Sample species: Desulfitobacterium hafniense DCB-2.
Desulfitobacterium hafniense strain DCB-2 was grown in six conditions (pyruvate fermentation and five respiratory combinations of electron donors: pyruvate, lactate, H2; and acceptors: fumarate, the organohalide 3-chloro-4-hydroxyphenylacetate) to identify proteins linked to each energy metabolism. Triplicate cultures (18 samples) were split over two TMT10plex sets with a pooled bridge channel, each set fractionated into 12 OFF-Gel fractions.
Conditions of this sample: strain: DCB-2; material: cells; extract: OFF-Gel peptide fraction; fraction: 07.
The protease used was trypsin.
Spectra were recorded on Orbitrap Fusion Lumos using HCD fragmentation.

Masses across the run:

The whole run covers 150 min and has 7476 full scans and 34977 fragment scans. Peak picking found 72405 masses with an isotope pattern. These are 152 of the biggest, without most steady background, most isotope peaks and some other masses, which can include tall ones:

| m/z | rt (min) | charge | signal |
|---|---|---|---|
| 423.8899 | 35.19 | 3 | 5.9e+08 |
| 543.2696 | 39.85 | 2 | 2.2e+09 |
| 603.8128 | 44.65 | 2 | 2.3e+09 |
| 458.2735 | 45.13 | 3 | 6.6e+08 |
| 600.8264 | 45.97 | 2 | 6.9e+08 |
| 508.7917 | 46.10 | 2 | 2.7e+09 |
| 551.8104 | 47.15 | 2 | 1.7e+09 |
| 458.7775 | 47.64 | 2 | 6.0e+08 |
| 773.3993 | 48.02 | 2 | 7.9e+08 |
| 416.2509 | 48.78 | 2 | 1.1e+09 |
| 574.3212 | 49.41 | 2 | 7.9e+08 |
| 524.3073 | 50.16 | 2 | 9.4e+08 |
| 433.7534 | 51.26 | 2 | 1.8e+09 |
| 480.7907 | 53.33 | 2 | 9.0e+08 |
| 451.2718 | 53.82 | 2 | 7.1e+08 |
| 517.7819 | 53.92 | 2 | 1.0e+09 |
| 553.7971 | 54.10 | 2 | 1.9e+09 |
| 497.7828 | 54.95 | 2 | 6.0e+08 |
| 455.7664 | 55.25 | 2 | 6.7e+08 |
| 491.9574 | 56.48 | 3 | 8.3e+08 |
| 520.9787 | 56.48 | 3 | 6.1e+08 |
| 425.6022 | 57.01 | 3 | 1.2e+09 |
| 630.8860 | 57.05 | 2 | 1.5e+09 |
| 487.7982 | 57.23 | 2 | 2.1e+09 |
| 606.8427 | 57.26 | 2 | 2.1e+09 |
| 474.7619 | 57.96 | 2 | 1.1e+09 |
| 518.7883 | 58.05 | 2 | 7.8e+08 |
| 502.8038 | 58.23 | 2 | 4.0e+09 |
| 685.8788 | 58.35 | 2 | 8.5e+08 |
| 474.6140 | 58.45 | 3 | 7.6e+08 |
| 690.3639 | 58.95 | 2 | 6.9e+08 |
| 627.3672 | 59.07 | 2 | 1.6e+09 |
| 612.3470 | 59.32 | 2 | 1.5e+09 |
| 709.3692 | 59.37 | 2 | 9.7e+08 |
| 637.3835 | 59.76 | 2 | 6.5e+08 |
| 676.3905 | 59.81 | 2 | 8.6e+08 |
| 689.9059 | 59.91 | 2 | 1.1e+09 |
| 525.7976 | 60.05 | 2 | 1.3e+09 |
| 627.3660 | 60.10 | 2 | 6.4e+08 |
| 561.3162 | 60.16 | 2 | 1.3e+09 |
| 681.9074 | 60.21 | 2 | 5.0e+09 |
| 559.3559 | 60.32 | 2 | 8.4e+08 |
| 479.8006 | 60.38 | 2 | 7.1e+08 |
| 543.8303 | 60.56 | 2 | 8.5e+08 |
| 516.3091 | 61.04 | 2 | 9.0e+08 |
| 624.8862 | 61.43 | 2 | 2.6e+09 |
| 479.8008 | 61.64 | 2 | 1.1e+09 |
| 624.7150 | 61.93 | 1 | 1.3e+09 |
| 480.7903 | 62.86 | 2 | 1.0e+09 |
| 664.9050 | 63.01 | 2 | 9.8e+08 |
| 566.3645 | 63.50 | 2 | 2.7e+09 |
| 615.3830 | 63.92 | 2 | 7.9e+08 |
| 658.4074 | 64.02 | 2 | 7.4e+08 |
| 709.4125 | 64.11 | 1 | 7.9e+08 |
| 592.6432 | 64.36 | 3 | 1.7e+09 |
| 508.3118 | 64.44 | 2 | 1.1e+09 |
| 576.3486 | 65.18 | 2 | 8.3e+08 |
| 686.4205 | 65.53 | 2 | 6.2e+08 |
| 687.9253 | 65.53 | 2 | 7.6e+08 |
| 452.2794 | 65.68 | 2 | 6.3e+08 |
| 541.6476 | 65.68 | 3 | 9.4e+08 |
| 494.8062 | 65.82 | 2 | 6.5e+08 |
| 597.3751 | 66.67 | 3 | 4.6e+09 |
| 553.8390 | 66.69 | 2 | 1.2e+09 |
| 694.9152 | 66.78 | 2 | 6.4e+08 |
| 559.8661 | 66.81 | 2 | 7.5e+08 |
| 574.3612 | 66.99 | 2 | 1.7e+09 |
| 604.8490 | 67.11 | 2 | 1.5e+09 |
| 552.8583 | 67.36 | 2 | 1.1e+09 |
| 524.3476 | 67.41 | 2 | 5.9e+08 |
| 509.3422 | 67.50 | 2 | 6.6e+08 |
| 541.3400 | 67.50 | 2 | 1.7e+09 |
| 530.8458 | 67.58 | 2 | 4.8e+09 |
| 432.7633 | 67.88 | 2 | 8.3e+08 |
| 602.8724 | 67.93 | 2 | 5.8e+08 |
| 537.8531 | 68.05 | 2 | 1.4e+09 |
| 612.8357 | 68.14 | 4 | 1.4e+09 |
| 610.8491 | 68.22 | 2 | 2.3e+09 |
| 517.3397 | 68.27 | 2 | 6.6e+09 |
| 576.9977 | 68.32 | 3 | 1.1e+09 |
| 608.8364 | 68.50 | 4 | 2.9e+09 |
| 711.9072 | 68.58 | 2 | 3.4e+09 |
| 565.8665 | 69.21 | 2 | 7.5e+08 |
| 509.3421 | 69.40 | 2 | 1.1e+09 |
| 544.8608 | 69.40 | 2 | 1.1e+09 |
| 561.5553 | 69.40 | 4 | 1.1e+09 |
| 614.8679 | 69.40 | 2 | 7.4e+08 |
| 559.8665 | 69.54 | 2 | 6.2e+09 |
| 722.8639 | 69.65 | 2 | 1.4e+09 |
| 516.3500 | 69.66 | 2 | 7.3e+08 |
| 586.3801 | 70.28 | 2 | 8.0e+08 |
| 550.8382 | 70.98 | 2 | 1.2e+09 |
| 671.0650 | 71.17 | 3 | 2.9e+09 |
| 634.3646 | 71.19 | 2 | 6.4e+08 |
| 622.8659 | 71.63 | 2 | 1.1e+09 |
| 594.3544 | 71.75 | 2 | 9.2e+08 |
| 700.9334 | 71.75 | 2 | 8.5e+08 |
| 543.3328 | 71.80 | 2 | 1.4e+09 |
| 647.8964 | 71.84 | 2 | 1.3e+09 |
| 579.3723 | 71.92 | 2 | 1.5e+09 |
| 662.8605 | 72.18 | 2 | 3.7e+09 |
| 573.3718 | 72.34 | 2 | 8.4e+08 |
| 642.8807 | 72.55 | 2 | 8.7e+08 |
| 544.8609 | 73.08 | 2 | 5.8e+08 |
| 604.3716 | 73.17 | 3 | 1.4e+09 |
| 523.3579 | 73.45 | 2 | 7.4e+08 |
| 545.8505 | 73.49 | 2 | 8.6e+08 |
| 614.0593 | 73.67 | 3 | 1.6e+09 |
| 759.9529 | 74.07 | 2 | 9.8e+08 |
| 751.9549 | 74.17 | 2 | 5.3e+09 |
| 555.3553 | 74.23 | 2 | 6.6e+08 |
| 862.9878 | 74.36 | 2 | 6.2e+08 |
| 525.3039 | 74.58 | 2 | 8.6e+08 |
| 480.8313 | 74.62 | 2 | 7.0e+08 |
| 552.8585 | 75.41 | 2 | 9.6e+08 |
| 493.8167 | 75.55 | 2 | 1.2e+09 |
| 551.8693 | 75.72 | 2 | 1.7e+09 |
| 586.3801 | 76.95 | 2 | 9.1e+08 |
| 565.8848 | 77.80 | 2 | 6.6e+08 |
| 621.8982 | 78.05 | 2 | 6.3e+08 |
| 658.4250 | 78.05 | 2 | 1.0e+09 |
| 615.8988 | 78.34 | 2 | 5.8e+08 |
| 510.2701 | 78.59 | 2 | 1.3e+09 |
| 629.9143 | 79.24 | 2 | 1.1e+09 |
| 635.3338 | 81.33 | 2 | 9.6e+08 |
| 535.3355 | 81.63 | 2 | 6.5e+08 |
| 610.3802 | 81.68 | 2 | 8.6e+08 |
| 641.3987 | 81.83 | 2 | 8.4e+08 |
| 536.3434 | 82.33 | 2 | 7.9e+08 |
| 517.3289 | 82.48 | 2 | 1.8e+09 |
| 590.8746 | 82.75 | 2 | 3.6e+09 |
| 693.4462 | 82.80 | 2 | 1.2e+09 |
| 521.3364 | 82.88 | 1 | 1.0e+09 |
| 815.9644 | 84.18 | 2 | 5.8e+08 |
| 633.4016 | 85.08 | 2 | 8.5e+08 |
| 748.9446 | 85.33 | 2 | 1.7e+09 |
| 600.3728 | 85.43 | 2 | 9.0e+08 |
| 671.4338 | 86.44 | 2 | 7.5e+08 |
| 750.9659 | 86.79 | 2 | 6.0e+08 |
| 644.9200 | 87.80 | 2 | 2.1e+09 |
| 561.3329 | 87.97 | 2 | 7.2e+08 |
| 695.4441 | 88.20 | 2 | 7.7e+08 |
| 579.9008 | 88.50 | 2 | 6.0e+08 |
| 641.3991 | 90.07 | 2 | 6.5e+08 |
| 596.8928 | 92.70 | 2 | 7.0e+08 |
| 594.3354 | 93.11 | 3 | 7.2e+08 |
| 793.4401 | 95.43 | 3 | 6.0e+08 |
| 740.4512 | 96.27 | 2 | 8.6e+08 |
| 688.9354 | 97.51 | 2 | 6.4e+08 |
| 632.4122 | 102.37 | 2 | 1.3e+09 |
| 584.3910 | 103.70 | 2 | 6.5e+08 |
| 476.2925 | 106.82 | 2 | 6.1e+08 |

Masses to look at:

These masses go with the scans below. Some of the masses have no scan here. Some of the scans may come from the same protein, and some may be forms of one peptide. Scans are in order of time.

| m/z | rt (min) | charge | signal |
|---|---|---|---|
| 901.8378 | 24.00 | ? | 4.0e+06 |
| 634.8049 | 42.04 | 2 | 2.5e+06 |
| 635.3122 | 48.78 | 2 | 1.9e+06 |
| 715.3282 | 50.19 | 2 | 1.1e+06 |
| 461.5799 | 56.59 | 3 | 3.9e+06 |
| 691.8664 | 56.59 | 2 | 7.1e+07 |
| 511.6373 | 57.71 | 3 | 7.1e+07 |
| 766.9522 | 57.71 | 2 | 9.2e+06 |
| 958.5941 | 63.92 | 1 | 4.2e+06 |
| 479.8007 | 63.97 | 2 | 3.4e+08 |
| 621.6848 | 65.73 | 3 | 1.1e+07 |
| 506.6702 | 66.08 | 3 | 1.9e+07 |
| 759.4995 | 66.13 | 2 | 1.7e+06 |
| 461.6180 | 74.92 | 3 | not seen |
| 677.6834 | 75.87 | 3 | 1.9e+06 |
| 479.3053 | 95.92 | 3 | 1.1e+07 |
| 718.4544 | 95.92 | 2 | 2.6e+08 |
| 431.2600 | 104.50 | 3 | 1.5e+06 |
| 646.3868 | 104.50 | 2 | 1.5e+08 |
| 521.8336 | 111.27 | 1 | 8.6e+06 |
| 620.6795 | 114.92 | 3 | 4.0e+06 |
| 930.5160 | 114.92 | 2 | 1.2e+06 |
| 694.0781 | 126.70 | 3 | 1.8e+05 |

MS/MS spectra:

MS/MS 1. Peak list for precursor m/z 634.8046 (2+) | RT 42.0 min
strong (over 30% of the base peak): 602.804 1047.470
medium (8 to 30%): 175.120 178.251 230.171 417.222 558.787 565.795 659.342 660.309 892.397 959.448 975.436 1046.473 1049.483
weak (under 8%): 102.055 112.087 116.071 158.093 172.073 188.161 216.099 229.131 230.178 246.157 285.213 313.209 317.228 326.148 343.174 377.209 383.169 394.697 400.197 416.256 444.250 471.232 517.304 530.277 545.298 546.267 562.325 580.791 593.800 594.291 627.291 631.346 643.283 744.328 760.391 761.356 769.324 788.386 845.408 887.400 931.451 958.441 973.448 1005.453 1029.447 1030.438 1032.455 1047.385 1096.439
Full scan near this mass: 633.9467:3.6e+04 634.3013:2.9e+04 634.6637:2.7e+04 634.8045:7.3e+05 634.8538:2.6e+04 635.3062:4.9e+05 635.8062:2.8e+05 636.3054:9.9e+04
Explained peaks: p-CH4SO 2+ = 602.80 | y4 = 417.22 | y1 = 175.12 | y8 = 892.40 | y6 = 660.31 | whole tag = 230.17 | b4-CH4SO = 659.34 | b7-CH4SO = 959.45 | b6-CH4SO = 845.41 | b5-CH4SO = 788.39 | y1-NH3 = 158.09 | y7 = 761.36 | b3-CH4SO = 545.30 | y3-NH3 = 343.17 | b2-CH4SO = 444.25 | y2 = 246.16 | y2-NH3 = 229.13 | y6-NH3 = 643.28 | y7-NH3 = 744.33 | y4-NH3 = 400.20 | b1 = 377.21 | y5 = 546.27 | imm(R-NH3) = 112.09 | imm(E) = 102.06
Proposed peptides: {"[+229.1629]-M[+15.9949]MTNEGNAR": "very high, 99%"}
From: 4Fe-4S ferredoxin-type domain-containing protein (Dhaf_3083, B8G045)

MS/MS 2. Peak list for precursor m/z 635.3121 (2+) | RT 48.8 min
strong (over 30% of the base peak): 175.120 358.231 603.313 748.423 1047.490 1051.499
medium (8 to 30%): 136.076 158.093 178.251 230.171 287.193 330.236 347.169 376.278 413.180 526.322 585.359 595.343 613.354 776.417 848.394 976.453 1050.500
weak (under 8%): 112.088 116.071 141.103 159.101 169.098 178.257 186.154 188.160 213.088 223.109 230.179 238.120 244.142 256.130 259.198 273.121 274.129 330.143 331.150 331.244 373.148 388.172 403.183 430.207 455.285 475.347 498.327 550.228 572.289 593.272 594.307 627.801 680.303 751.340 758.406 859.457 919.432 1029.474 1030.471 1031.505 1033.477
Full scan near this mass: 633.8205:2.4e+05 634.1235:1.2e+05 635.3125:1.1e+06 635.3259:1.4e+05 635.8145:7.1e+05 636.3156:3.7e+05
Explained peaks: p-CH4SO 2+ = 603.31 | y1 = 175.12 | a6 = 748.42 | b2 = 358.23 | b5 = 613.35 | whole tag = 230.17 | a2 = 330.24 | b1 = 287.19 | y8-CH4SO = 848.39 | imm(Y) = 136.08 | b4 = 526.32 | y1-NH3 = 158.09 | b6 = 776.42 | b5-H2O = 595.34 | y3 = 347.17 | a5 = 585.36 | internal-PAS = 256.13 | y9-CH4SO = 919.43 | b9-CH4SO = 1031.51 | y2-NH3 = 273.12 | b7-CH4SO = 859.46 | a1 = 259.20 | y7-CH4SO = 751.34 | a4 = 498.33 | b3 = 455.29 | y3-NH3 = 330.14 | internal-PAS-H2O = 238.12 | imm(R-NH3) = 112.09 | y5-CH4SO = 593.27 | b6-H2O = 758.41 | y4-CH4SO = 430.21 | y6-CH4SO = 680.30
Proposed peptides: {"[+229.1629]-GAPASYM[+15.9949]GDR": "very high, 99%"}
From: 4Fe-4S ferredoxin-type domain-containing protein (Dhaf_3083, B8G045)

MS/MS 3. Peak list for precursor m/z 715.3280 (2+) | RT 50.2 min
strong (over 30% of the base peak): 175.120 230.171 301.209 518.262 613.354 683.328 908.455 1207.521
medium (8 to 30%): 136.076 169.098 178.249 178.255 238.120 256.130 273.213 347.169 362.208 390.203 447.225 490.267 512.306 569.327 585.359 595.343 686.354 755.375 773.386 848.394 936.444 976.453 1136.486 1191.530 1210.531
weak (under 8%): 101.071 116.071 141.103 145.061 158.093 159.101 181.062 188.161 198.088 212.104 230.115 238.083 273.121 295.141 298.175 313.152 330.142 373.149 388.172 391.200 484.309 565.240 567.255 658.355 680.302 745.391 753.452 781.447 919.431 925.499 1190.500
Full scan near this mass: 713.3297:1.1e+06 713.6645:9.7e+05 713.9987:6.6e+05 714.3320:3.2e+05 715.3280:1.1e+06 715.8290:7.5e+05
Relative to scan 2, this peptide measures about 160.03 Da heavier. The peaks in common include that scan's y1 and y3. Moved by the same mass: scan 2's b1 to 447.23 (b2 here), b2 to 518.26 (b3 here), b4 to 686.35 (b5 here), b5 to 773.39 (b6 here), b6 to 936.44 (b7 here).
Explained peaks: p-CH4SO 2+ = 683.33 | y1 = 175.12 | whole tag = 230.17 | b3 = 518.26 | a7 = 908.46 | a3 = 490.27 | b6 = 773.39 | y8-CH4SO = 848.39 | b2 = 447.23 | y10-CH4SO = 976.45 | b5 = 686.35 | b1 = 390.20 | imm(Y) = 136.08 | a1 = 362.21 | b10-CH4SO = 1191.53 | y3 = 347.17 | internal-PAS = 256.13 | b6-H2O = 755.38 | internal-PAS-H2O = 238.12 | b7 = 936.44 | y1-NH3 = 158.09 | y9-CH4SO = 919.43 | y3-NH3 = 330.14 | a6 = 745.39 | y2-NH3 = 273.12 | a5 = 658.36 | y6-CH4SO = 680.30
Proposed peptides: {"[+229.1629]-C[+57.0215]GAPASYM[+15.9949]GDR": "very high, 99%"}
From: 4Fe-4S ferredoxin-type domain-containing protein (Dhaf_3083, B8G045)

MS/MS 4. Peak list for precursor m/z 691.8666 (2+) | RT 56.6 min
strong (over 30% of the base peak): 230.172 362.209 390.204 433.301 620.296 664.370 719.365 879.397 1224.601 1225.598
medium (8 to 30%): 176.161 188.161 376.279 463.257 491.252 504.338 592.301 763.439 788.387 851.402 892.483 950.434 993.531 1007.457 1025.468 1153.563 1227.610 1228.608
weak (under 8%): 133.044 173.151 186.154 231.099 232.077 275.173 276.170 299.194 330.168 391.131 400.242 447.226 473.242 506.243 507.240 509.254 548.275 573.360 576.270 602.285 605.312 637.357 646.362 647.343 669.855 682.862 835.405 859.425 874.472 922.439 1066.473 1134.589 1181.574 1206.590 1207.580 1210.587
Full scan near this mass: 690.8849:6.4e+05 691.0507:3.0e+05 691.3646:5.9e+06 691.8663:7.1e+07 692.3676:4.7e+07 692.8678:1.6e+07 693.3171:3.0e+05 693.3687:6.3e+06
Explained peaks: whole tag = 230.17 | b3 = 620.30 | y4 = 664.37 | b1 = 390.20 | b4 = 719.37 | a1 = 362.21 | b5 = 879.40 | y2 = 433.30 | a3 = 592.30 | y3 = 504.34 | y5 = 763.44 | y7 = 993.53 | b2 = 491.25 | y1 = 376.28 | a5 = 851.40 | b6 = 950.43 | a2 = 463.26 | y6 = 892.48 | b7 = 1007.46 | y4-H2O = 646.36 | internal-TE = 231.10 | a6 = 922.44 | b3-H2O = 602.29 | p-H2O 2+ = 682.86 | y4-NH3 = 647.34 | y6-H2O = 874.47 | internal-TEV = 330.17 | b2-H2O = 473.24 | internal-C[+57.0215]A = 232.08 | imm(C(cam)) = 133.04
Proposed peptides: {"[+229.1629]-C[+57.0215]TEVC[+57.0215]AGK[+229.1629]": "very high, 99%"}
From: 4Fe-4S ferredoxin-type domain-containing protein (Dhaf_3083, B8G045)

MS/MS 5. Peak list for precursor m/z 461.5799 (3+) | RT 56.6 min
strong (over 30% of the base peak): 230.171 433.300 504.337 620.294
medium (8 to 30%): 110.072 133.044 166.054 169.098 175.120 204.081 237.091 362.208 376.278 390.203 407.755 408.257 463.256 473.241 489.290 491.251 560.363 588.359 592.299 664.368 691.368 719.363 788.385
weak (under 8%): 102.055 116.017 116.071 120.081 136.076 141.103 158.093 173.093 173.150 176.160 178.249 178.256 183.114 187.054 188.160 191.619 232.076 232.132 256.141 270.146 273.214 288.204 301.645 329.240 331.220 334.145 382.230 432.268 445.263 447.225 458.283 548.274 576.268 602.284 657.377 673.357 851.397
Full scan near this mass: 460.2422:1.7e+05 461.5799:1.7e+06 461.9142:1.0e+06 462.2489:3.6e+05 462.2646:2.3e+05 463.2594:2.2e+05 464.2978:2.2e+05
Same neutral mass as scan 4, at another charge and at about the same time. Shared peaks include scan 4's b1, b2, b3, b4, y1, y2, y3 and y4.
Explained peaks: b3 = 620.29 | y2 = 433.30 | y3 = 504.34 | whole tag = 230.17 | imm(C(cam)) = 133.04 | y1 = 376.28 | a3 = 592.30 | b2 = 491.25 | b1 = 390.20 | b4 = 719.36 | y4 = 664.37 | internal-C[+57.0215]A-CO = 204.08 | a2 = 463.26 | a4 = 691.37 | a1 = 362.21 | b2-H2O = 473.24 | imm(E) = 102.06 | b3-H2O = 602.28 | internal-C[+57.0215]A = 232.08
Proposed peptides: {"[+229.1629]-C[+57.0215]TEVC[+57.0215]AGK[+229.1629]": "very high, 99%"}
From: 4Fe-4S ferredoxin-type domain-containing protein (Dhaf_3083, B8G045)

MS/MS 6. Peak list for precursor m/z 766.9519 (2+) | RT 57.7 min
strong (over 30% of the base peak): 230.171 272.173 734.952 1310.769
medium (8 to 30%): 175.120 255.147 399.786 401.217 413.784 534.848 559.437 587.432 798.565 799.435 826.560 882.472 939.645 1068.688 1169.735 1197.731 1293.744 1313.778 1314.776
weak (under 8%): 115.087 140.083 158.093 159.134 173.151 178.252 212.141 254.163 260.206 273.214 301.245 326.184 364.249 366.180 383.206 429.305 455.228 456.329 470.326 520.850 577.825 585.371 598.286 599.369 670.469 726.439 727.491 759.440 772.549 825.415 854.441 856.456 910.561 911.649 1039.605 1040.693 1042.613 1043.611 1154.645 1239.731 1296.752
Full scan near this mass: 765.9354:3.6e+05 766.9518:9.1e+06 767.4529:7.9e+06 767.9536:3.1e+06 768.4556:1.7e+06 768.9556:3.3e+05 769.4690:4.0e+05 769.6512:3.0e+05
Explained peaks: y2 = 272.17 | p-CH4SO 2+ = 734.95 | whole tag = 230.17 | y1 = 175.12 | y2-NH3 = 255.15 | b6-CH4SO = 1068.69 | b7-CH4SO = 1197.73 | b1 = 587.43 | a1 = 559.44 | b4-CH4SO = 826.56 | y7 = 799.44 | b5-CH4SO = 939.65 | y3 = 401.22 | y8-CH4SO = 882.47 | b3-CH4SO = 727.49 | y1-NH3 = 158.09 | y2-H2O = 254.16 | b2-CH4SO = 670.47 | y3-H2O = 383.21
Proposed peptides: {"[+229.1629]-K[+229.1629]M[+15.9949]GVIEEPR": "very high, 99%"}
From: 4Fe-4S ferredoxin-type domain-containing protein (Dhaf_3083, B8G045)

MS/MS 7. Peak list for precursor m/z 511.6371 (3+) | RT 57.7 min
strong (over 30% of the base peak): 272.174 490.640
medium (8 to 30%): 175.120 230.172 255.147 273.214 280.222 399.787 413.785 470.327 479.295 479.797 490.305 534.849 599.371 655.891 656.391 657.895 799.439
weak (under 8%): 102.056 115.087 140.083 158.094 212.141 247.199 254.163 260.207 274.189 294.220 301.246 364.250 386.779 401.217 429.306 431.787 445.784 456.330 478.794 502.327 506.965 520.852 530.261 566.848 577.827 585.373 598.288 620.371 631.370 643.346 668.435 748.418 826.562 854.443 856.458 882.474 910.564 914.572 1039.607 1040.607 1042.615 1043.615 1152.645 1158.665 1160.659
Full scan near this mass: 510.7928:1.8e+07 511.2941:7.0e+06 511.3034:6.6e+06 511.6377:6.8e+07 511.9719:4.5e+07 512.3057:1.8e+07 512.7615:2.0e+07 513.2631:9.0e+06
Same neutral mass as scan 6, at another charge and at about the same time. Shared peaks include scan 6's y1, y2, y3 and y7.
Explained peaks: y2 = 272.17 | p-CH4SO 3+ isotope = 490.64 | y1 = 175.12 | p-CH4SO 3+ = 490.31 | whole tag = 230.17 | y2-NH3 = 255.15 | y7 = 799.44 | y8-CH4SO = 882.47 | y1-NH3 = 158.09 | y3 = 401.22 | b6 2+ = 566.85 | y5 = 643.35 | b4 2+ = 445.78 | y2-H2O = 254.16 | b1 2+ = 294.22 | b4-CH4SO = 826.56 | y4 = 530.26 | b7 2+ = 631.37 | b5 2+ = 502.33 | imm(E) = 102.06
Proposed peptides: {"[+229.1629]-K[+229.1629]M[+15.9949]GVIEEPR": "very high, 99%"}
From: 4Fe-4S ferredoxin-type domain-containing protein (Dhaf_3083, B8G045)

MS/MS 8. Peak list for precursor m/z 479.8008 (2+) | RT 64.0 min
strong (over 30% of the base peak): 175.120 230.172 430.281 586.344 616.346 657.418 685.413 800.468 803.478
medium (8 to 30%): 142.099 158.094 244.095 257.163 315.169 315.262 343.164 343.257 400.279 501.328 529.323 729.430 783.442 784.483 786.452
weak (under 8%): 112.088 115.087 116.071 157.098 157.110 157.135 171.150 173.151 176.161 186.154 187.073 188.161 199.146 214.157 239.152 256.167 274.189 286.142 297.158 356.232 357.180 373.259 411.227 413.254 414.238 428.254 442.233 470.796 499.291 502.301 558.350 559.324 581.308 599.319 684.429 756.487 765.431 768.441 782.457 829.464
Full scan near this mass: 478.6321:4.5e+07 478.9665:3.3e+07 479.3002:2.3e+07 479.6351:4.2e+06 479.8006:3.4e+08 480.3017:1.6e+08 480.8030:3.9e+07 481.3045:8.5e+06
Explained peaks: b4 = 586.34 | y1 = 175.12 | b5 = 685.41 | a5 = 657.42 | whole tag = 230.17 | y6 = 616.35 | y4 = 430.28 | b3 = 529.32 | y2-NH3 = 257.16 | y1-NH3 = 158.09 | a1 = 315.26 | b1 = 343.26 | b6 = 784.48 | b2 = 400.28 | internal-GEG = 244.10 | internal-GEGV = 343.16 | a3 = 501.33 | y6-NH3 = 599.32 | a6 = 756.49 | y2 = 274.19 | internal-GE = 187.07 | a4 = 558.35 | y4-NH3 = 413.25 | imm(R-NH3) = 112.09 | p-H2O 2+ = 470.80 | y5 = 559.32 | y1-H2O = 157.11 | internal-VV-CO = 171.15 | internal-GVV = 256.17 | internal-EGV = 286.14 | y3 = 373.26 | y3-NH3 = 356.23 | internal-GV = 157.10 | internal-VV = 199.15
Proposed peptides: {"[+229.1629]-IGEGVVR": "very high, 99%"}
From: 4Fe-4S ferredoxin-type domain-containing protein (Dhaf_3083, B8G045)

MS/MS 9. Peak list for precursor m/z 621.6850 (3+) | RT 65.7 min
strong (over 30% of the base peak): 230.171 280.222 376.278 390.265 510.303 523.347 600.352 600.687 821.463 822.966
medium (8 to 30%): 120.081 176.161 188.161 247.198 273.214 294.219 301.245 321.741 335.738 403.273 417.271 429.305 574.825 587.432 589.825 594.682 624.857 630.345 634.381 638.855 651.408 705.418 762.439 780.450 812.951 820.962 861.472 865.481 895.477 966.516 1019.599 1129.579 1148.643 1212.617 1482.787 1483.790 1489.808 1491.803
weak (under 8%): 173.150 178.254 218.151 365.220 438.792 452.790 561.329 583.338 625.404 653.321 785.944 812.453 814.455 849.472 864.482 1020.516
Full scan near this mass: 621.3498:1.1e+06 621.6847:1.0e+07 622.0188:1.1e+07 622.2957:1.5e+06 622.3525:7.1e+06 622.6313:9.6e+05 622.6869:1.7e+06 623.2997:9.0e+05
Explained peaks: whole tag = 230.17 | y1 = 376.28 | y2 = 523.35 | p-CH4SO 3+ = 600.35 | y4 = 780.45 | b5-CH4SO = 1019.60 | y3 = 651.41 | y5 = 895.48 | y8-CH4SO = 1212.62 | y6 = 966.52 | b1 2+ = 294.22 | b1 = 587.43 | y3-NH3 = 634.38 | imm(F) = 120.08 | b6-CH4SO = 1148.64 | y7 = 1129.58 | y4-H2O = 762.44
Proposed peptides: {"[+229.1629]-K[+229.1629]M[+15.9949]YADEQFK[+229.1629]": "very high, 99%"}
From: 4Fe-4S ferredoxin-type domain-containing protein (Dhaf_3083, B8G045)

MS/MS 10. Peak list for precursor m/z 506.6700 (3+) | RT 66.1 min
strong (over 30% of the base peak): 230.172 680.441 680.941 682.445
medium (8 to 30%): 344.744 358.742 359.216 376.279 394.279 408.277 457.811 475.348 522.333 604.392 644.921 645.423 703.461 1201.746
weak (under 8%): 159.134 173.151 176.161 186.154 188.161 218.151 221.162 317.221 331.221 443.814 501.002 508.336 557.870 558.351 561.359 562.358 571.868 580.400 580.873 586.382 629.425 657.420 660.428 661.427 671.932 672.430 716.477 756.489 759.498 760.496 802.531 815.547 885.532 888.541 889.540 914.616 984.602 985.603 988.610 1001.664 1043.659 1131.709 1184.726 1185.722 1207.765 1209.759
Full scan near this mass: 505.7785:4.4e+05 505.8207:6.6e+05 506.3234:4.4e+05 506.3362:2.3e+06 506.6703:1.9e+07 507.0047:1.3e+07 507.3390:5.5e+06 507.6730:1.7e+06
Explained peaks: whole tag = 230.17 | b5 2+ = 522.33 | y1 = 376.28 | y3 = 604.39 | y2 = 475.35 | y4 = 703.46 | b3 2+ = 408.28 | b4 2+ = 457.81 | b2 2+ = 358.74 | b1 = 359.22 | y5 = 802.53 | y6 2+ = 580.40 | b6 2+ = 571.87 | b5 = 1043.66 | a1 = 331.22 | y3-H2O = 586.38 | b3 = 815.55 | b2 = 716.48 | b4 = 914.62
Proposed peptides: {"[+229.1629]-EK[+229.1629]VVEVK[+229.1629]": "very high, 99%"}
From: 4Fe-4S ferredoxin-type domain-containing protein (Dhaf_3083, B8G045)

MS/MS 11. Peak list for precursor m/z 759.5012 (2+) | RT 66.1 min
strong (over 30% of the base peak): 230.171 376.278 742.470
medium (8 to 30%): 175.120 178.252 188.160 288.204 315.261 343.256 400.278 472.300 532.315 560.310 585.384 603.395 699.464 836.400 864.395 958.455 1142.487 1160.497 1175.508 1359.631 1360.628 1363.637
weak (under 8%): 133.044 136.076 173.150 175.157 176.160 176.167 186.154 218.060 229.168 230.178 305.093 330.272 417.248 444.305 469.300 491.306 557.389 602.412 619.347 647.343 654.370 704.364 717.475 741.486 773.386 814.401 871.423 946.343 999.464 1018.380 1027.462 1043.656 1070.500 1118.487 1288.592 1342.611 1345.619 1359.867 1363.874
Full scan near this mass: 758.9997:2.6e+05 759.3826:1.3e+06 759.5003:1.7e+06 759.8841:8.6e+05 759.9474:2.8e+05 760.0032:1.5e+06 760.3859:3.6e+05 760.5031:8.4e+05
Explained peaks: whole tag = 230.17 | y1 = 376.28 | b5 = 1043.66
Proposed peptides: {"[+229.1629]-EK[+229.1629]VVEVK[+229.1629]": "low, 55%"}
From: 4Fe-4S ferredoxin-type domain-containing protein (Dhaf_3083, B8G045), if the peptide is right

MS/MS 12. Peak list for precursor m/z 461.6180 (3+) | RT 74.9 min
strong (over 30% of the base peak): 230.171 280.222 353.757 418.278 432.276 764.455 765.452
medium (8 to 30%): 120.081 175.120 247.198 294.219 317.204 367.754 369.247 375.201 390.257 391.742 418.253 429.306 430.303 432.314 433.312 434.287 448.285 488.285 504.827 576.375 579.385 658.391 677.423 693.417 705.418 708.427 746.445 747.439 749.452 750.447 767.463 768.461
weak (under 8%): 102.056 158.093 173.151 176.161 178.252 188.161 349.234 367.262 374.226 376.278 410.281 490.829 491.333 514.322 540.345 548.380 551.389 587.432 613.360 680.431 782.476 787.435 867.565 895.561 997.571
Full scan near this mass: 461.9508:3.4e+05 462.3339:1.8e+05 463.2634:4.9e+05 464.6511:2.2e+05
Explained peaks: whole tag = 230.17 | b5-NH3 = 765.45 | y1 = 175.12 | y4 = 488.29 | y6 = 658.39 | b6 2+ = 448.29 | b3-NH3 = 579.39 | b5 2+ = 391.74 | b7 2+ = 504.83 | y3 = 375.20 | b4-NH3 = 708.43 | y9 = 997.57 | y7 = 787.44 | imm(E) = 102.06 | y1-NH3 = 158.09 | b8 2+ = 540.35 | a6 = 867.57 | b5 = 782.48 | b6 = 895.56
Proposed peptides: {"[+229.1629]-RPLEGILAER": "very high, 99%"}
From: DEAD/H associated domain protein (Dhaf_1574, B8FP99)

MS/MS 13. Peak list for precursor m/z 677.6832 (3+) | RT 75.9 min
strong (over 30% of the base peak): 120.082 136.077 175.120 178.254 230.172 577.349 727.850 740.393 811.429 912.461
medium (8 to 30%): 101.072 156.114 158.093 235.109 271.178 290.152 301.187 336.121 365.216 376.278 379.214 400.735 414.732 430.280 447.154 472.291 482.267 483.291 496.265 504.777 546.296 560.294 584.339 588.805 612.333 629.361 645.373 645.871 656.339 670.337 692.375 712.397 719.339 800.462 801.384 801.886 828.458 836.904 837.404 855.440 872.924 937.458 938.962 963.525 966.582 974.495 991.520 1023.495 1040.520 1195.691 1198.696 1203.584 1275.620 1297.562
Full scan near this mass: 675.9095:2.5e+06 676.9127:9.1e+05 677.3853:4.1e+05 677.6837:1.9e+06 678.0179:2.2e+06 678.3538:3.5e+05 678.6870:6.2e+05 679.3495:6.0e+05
Explained peaks: b10 2+ = 727.85 | imm(Y) = 136.08 | y5 = 577.35 | y1 = 175.12 | y8 = 912.46 | whole tag = 230.17 | b5-NH3 = 811.43 | imm(F) = 120.08 | b4-NH3 = 740.39 | b8 2+ = 588.81 | y9-NH3 = 1023.50 | b3-NH3 = 612.33 | y1-NH3 = 158.09 | y6 = 692.38 | b11 2+ isotope = 801.89 | b7 2+ = 560.29 | y9 = 1040.52 | y4 = 430.28 | y2-NH3 = 271.18 | b3 = 629.36 | b2-NH3 = 483.29 | b4 2+ = 379.21 | imm(Q) = 101.07 | b11 2+ = 801.38 | b12 2+ isotope = 837.40 | b5 2+ = 414.73 | internal-GYD = 336.12 | b10-NH3 2+ = 719.34 | y10 = 1203.58 | y7 = 855.44 | b12 2+ = 836.90 | internal-FAA = 290.15 | b6-NH3 = 974.50 | internal-AY = 235.11 | b6 = 991.52 | a5 = 800.46 | b6 2+ = 496.27 | b5 = 828.46 | b9 2+ = 670.34 | a6 = 963.53
Proposed peptides: {"[+229.1629]-NREQAYQGYDFAALR": "very high, 99%"}
From: 4Fe-4S ferredoxin-type domain-containing protein (Dhaf_3083, B8G045)

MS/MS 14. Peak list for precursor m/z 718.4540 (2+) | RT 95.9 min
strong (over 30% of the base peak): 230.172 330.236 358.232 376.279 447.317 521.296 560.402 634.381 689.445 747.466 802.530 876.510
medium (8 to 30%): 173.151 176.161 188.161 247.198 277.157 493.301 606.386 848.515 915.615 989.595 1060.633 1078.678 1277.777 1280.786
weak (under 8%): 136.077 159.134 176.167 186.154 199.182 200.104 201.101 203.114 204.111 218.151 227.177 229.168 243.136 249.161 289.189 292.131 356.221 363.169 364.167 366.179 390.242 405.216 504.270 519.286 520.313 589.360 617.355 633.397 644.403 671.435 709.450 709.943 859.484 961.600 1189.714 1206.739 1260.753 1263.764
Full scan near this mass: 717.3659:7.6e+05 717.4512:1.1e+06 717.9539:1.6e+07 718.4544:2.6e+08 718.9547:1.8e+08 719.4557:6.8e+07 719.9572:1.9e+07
Explained peaks: whole tag = 230.17 | b2 = 521.30 | b1 = 358.23 | b3 = 634.38 | b5 = 876.51 | y5 = 802.53 | y1 = 376.28 | y4 = 689.45 | y2 = 447.32 | a1 = 330.24 | y3 = 560.40 | b4 = 747.47 | a2 = 493.30 | y7 = 1078.68 | b6 = 989.60 | y6 = 915.62 | a3 = 606.39 | b7 = 1060.63 | a5 = 848.52 | internal-YI = 277.16 | p-NH3 2+ = 709.94 | internal-YI-CO = 249.16 | y4-H2O = 671.44 | internal-IE = 243.14 | internal-IIE = 356.22 | internal-YIIE = 519.29 | a6 = 961.60 | internal-YII = 390.24 | imm(Y) = 136.08 | b5-NH3 = 859.48 | p-H2O 2+ = 709.45 | b3-NH3 = 617.36 | internal-II = 227.18 | b2-NH3 = 504.27 | internal-II-CO = 199.18
Proposed peptides: {"[+229.1629]-QYIIELAK[+229.1629]": "very high, 99%"}
From: 4Fe-4S ferredoxin-type domain-containing protein (Dhaf_3083, B8G045)

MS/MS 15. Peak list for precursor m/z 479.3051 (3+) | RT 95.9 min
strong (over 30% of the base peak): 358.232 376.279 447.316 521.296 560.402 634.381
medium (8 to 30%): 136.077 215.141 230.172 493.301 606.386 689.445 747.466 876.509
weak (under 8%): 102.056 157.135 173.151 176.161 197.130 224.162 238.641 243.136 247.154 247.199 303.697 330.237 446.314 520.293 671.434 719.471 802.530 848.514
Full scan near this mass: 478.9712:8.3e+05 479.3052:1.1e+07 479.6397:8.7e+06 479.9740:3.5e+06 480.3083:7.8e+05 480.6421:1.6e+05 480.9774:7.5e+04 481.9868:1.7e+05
Same neutral mass as scan 14, in a different charge state and at about the same time. Recurring here: that scan's b3, b4, b5, y1, y2, y3, y4 and y5.
Explained peaks: b2 = 521.30 | y2 = 447.32 | b3 = 634.38 | b1 = 358.23 | y1 = 376.28 | y3 = 560.40 | b4 = 747.47 | y4 = 689.45 | b5 = 876.51 | whole tag = 230.17 | a2 = 493.30 | a3 = 606.39 | imm(Y) = 136.08 | internal-IE-CO = 215.14 | y4-H2O = 671.43 | a1 = 330.24 | imm(E) = 102.06 | internal-IE = 243.14 | y5 = 802.53 | a5 = 848.51 | a4 = 719.47 | y2 2+ = 224.16
Proposed peptides: {"[+229.1629]-QYIIELAK[+229.1629]": "very high, 99%"}
From: 4Fe-4S ferredoxin-type domain-containing protein (Dhaf_3083, B8G045)

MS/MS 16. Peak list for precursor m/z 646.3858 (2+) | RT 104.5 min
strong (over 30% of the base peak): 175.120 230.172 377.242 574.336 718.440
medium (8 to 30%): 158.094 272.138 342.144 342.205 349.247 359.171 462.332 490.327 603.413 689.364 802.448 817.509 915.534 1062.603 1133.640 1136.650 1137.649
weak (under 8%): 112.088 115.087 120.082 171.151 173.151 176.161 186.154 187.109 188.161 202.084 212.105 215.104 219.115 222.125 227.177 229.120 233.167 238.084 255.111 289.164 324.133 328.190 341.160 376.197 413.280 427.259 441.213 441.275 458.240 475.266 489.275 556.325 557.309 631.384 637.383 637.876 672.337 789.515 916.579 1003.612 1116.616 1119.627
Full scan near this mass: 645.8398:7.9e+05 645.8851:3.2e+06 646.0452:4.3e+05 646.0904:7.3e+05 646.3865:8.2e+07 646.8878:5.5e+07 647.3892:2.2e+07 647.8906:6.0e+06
Explained peaks: b4 = 718.44 | y5 = 574.34 | whole tag = 230.17 | b1 = 377.24 | y1 = 175.12 | b5 = 817.51 | b2 = 490.33 | a1 = 349.25 | y8 = 915.53 | y7 = 802.45 | y2-NH3 = 272.14 | y3-NH3 = 359.17 | b3 = 603.41 | y6 = 689.36 | internal-ILD = 342.21 | y1-NH3 = 158.09 | a2 = 462.33 | y3 = 376.20 | b6 = 916.58 | y4 = 475.27 | internal-SN = 202.08 | internal-LDV = 328.19 | y2 = 289.16 | p-NH3 2+ = 637.88 | y5-NH3 = 557.31 | p-H2O 2+ = 637.38 | internal-VS = 187.11 | a5 = 789.52 | y4-NH3 = 458.24 | imm(F) = 120.08 | internal-LD = 229.12 | internal-ILDV = 441.28 | imm(R-NH3) = 112.09 | y6-NH3 = 672.34 | y5-H2O = 556.33 | internal-DV = 215.10 | b7 = 1003.61 | internal-LDVV = 427.26 | internal-IL = 227.18
Proposed peptides: {"[+229.1629]-FILDVVSNR": "very high, 99%"}
From: 4Fe-4S ferredoxin-type domain-containing protein (Dhaf_3083, B8G045)

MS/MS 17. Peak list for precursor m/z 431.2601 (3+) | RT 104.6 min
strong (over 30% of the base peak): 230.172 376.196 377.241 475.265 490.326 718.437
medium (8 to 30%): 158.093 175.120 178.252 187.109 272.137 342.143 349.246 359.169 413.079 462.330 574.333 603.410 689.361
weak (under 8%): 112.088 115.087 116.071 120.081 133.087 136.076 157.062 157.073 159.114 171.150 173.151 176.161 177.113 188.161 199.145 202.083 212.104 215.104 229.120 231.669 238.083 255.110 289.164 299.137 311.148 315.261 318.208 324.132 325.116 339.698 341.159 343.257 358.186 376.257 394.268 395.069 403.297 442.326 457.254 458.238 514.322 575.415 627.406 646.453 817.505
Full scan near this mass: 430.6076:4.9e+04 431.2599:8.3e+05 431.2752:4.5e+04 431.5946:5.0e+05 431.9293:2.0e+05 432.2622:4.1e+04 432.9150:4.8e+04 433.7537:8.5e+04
The same neutral mass as scan 16, at another charge and at about the same time. Recurring here: scan 16's b4, b5, y1, y2, y3, y4, y5 and y6.
Explained peaks: b4 = 718.44 | y3 = 376.20 | b2 = 490.33 | b1 = 377.24 | y4 = 475.27 | whole tag = 230.17 | y1 = 175.12 | a1 = 349.25 | y5 = 574.33 | a2 = 462.33 | b3 = 603.41 | y6 = 689.36 | internal-VS = 187.11 | y3-NH3 = 359.17 | y2-NH3 = 272.14 | y1-NH3 = 158.09 | y2 = 289.16 | internal-SN = 202.08 | internal-VV-CO = 171.15 | internal-DV = 215.10 | y4-H2O = 457.25 | y4-NH3 = 458.24 | b5 = 817.51 | internal-LD = 229.12 | imm(R-NH3) = 112.09 | imm(F) = 120.08 | a3 = 575.42 | internal-VV = 199.15 | internal-VS-CO = 159.11 | y3-H2O = 358.19
Proposed peptides: {"[+229.1629]-FILDVVSNR": "very high, 99%"}
From: 4Fe-4S ferredoxin-type domain-containing protein (Dhaf_3083, B8G045)

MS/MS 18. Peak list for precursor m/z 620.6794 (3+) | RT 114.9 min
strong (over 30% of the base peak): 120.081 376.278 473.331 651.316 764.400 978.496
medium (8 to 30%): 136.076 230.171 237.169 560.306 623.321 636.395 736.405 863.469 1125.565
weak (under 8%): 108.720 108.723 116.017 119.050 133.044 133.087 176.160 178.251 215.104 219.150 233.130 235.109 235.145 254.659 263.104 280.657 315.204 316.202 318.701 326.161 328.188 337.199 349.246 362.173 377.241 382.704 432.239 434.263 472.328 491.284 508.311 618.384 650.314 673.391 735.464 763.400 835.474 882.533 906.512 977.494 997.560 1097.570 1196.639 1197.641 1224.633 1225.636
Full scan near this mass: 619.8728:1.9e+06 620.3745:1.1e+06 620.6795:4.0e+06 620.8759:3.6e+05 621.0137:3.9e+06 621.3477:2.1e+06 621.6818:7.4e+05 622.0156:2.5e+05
Explained peaks: y2 = 473.33 | b7 = 978.50 | b4 = 651.32 | b5 = 764.40 | imm(F) = 120.08 | y1 = 376.28 | y3 = 636.40 | imm(Y) = 136.08 | whole tag = 230.17 | y2 2+ = 237.17 | b8 = 1125.57 | a4 = 623.32 | a5 = 736.41 | b6 = 863.47 | b3 = 491.28 | internal-DF-CO = 235.11 | y4 = 735.46 | internal-DF = 263.10 | a8 = 1097.57 | b1 = 377.24 | internal-VD = 215.10 | a6 = 835.47 | y3-H2O = 618.38 | b2 = 434.26 | b9 isotope = 1225.64 | internal-LVD = 328.19 | b9 = 1224.63 | y6 = 997.56 | imm(C(cam)) = 133.04 | internal-VDF = 362.17 | y5 = 882.53 | a1 = 349.25 | a9 isotope = 1197.64 | a9 = 1196.64 | y3 2+ = 318.70
Proposed peptides: {"[+229.1629]-FGGC[+57.0215]LVDFVYPK[+229.1629]": "very high, 99%"}
From: 4Fe-4S ferredoxin-type domain-containing protein (Dhaf_3083, B8G045)

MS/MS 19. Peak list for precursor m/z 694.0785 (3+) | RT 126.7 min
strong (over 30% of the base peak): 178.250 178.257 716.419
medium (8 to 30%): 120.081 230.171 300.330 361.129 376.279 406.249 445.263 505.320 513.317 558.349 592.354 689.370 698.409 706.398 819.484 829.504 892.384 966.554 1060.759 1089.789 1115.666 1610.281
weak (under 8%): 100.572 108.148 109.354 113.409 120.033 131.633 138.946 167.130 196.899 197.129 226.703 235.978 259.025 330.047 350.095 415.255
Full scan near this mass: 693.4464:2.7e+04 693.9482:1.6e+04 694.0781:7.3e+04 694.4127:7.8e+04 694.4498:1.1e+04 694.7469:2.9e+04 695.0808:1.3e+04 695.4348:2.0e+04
Explained peaks: b6 = 716.42 | b7 = 829.50 | whole tag = 230.17 | y3 = 592.35 | y4 = 706.40 | y5 = 819.48 | y6 = 966.55 | b6-H2O = 698.41 | y1 = 376.28 | imm(F) = 120.08 | y4-NH3 = 689.37 | b3 = 445.26 | y2 = 505.32 | b4 = 558.35
Proposed peptides: {"[+229.1629]-TGGIGTILTAFLNSEK[+229.1629]": "very high, 99%"}
From: 4Fe-4S ferredoxin-type domain-containing protein (Dhaf_3083, B8G045)

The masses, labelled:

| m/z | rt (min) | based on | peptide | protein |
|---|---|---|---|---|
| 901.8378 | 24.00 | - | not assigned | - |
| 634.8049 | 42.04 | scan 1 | [+229.1629]-M[+15.9949]MTNEGNAR | 4Fe-4S ferredoxin-type domain-containing protein (B8G045) |
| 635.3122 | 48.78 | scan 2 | [+229.1629]-GAPASYM[+15.9949]GDR | 4Fe-4S ferredoxin-type domain-containing protein (B8G045) |
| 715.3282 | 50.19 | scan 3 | [+229.1629]-C[+57.0215]GAPASYM[+15.9949]GDR | 4Fe-4S ferredoxin-type domain-containing protein (B8G045) |
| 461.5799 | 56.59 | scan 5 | [+229.1629]-C[+57.0215]TEVC[+57.0215]AGK[+229.1629] | 4Fe-4S ferredoxin-type domain-containing protein (B8G045) |
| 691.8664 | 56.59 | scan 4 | [+229.1629]-C[+57.0215]TEVC[+57.0215]AGK[+229.1629] | 4Fe-4S ferredoxin-type domain-containing protein (B8G045) |
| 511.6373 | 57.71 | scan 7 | [+229.1629]-K[+229.1629]M[+15.9949]GVIEEPR | 4Fe-4S ferredoxin-type domain-containing protein (B8G045) |
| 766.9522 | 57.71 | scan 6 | [+229.1629]-K[+229.1629]M[+15.9949]GVIEEPR | 4Fe-4S ferredoxin-type domain-containing protein (B8G045) |
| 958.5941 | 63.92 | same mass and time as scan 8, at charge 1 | [+229.1629]-IGEGVVR | 4Fe-4S ferredoxin-type domain-containing protein (B8G045) |
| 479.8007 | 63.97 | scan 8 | [+229.1629]-IGEGVVR | 4Fe-4S ferredoxin-type domain-containing protein (B8G045) |
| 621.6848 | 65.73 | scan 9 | [+229.1629]-K[+229.1629]M[+15.9949]YADEQFK[+229.1629] | 4Fe-4S ferredoxin-type domain-containing protein (B8G045) |
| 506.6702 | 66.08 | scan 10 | [+229.1629]-EK[+229.1629]VVEVK[+229.1629] | 4Fe-4S ferredoxin-type domain-containing protein (B8G045) |
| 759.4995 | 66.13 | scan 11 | [+229.1629]-EK[+229.1629]VVEVK[+229.1629] (uncertain) | 4Fe-4S ferredoxin-type domain-containing protein (B8G045), if the peptide is right |
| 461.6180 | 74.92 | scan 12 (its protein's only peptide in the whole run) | [+229.1629]-RPLEGILAER | DEAD/H associated domain protein (B8FP99) (rests on one peptide) |
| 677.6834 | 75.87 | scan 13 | [+229.1629]-NREQAYQGYDFAALR | 4Fe-4S ferredoxin-type domain-containing protein (B8G045) |
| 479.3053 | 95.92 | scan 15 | [+229.1629]-QYIIELAK[+229.1629] | 4Fe-4S ferredoxin-type domain-containing protein (B8G045) |
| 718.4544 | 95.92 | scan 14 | [+229.1629]-QYIIELAK[+229.1629] | 4Fe-4S ferredoxin-type domain-containing protein (B8G045) |
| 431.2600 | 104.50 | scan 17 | [+229.1629]-FILDVVSNR | 4Fe-4S ferredoxin-type domain-containing protein (B8G045) |
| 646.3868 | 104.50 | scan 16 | [+229.1629]-FILDVVSNR | 4Fe-4S ferredoxin-type domain-containing protein (B8G045) |
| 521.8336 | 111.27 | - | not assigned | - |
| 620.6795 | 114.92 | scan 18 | [+229.1629]-FGGC[+57.0215]LVDFVYPK[+229.1629] | 4Fe-4S ferredoxin-type domain-containing protein (B8G045) |
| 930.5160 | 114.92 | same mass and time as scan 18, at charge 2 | [+229.1629]-FGGC[+57.0215]LVDFVYPK[+229.1629] | 4Fe-4S ferredoxin-type domain-containing protein (B8G045) |
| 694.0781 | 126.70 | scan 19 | [+229.1629]-TGGIGTILTAFLNSEK[+229.1629] | 4Fe-4S ferredoxin-type domain-containing protein (B8G045) |

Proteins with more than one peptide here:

- Scans 1, 2, 3, 4, 5, 6, 7, 8, 9, 10, 13, 14, 15, 16, 17, 18 and 19: 13 peptides of 4Fe-4S ferredoxin-type domain-containing protein (Dhaf_3083, B8G045). These scans cover residues 33-54, 90-97, 213-221, 298-306, 337-352, 367-374, 400-408, 477-495, 513-523 and 616-624 of its 717 residues. Scan 11 may belong here too.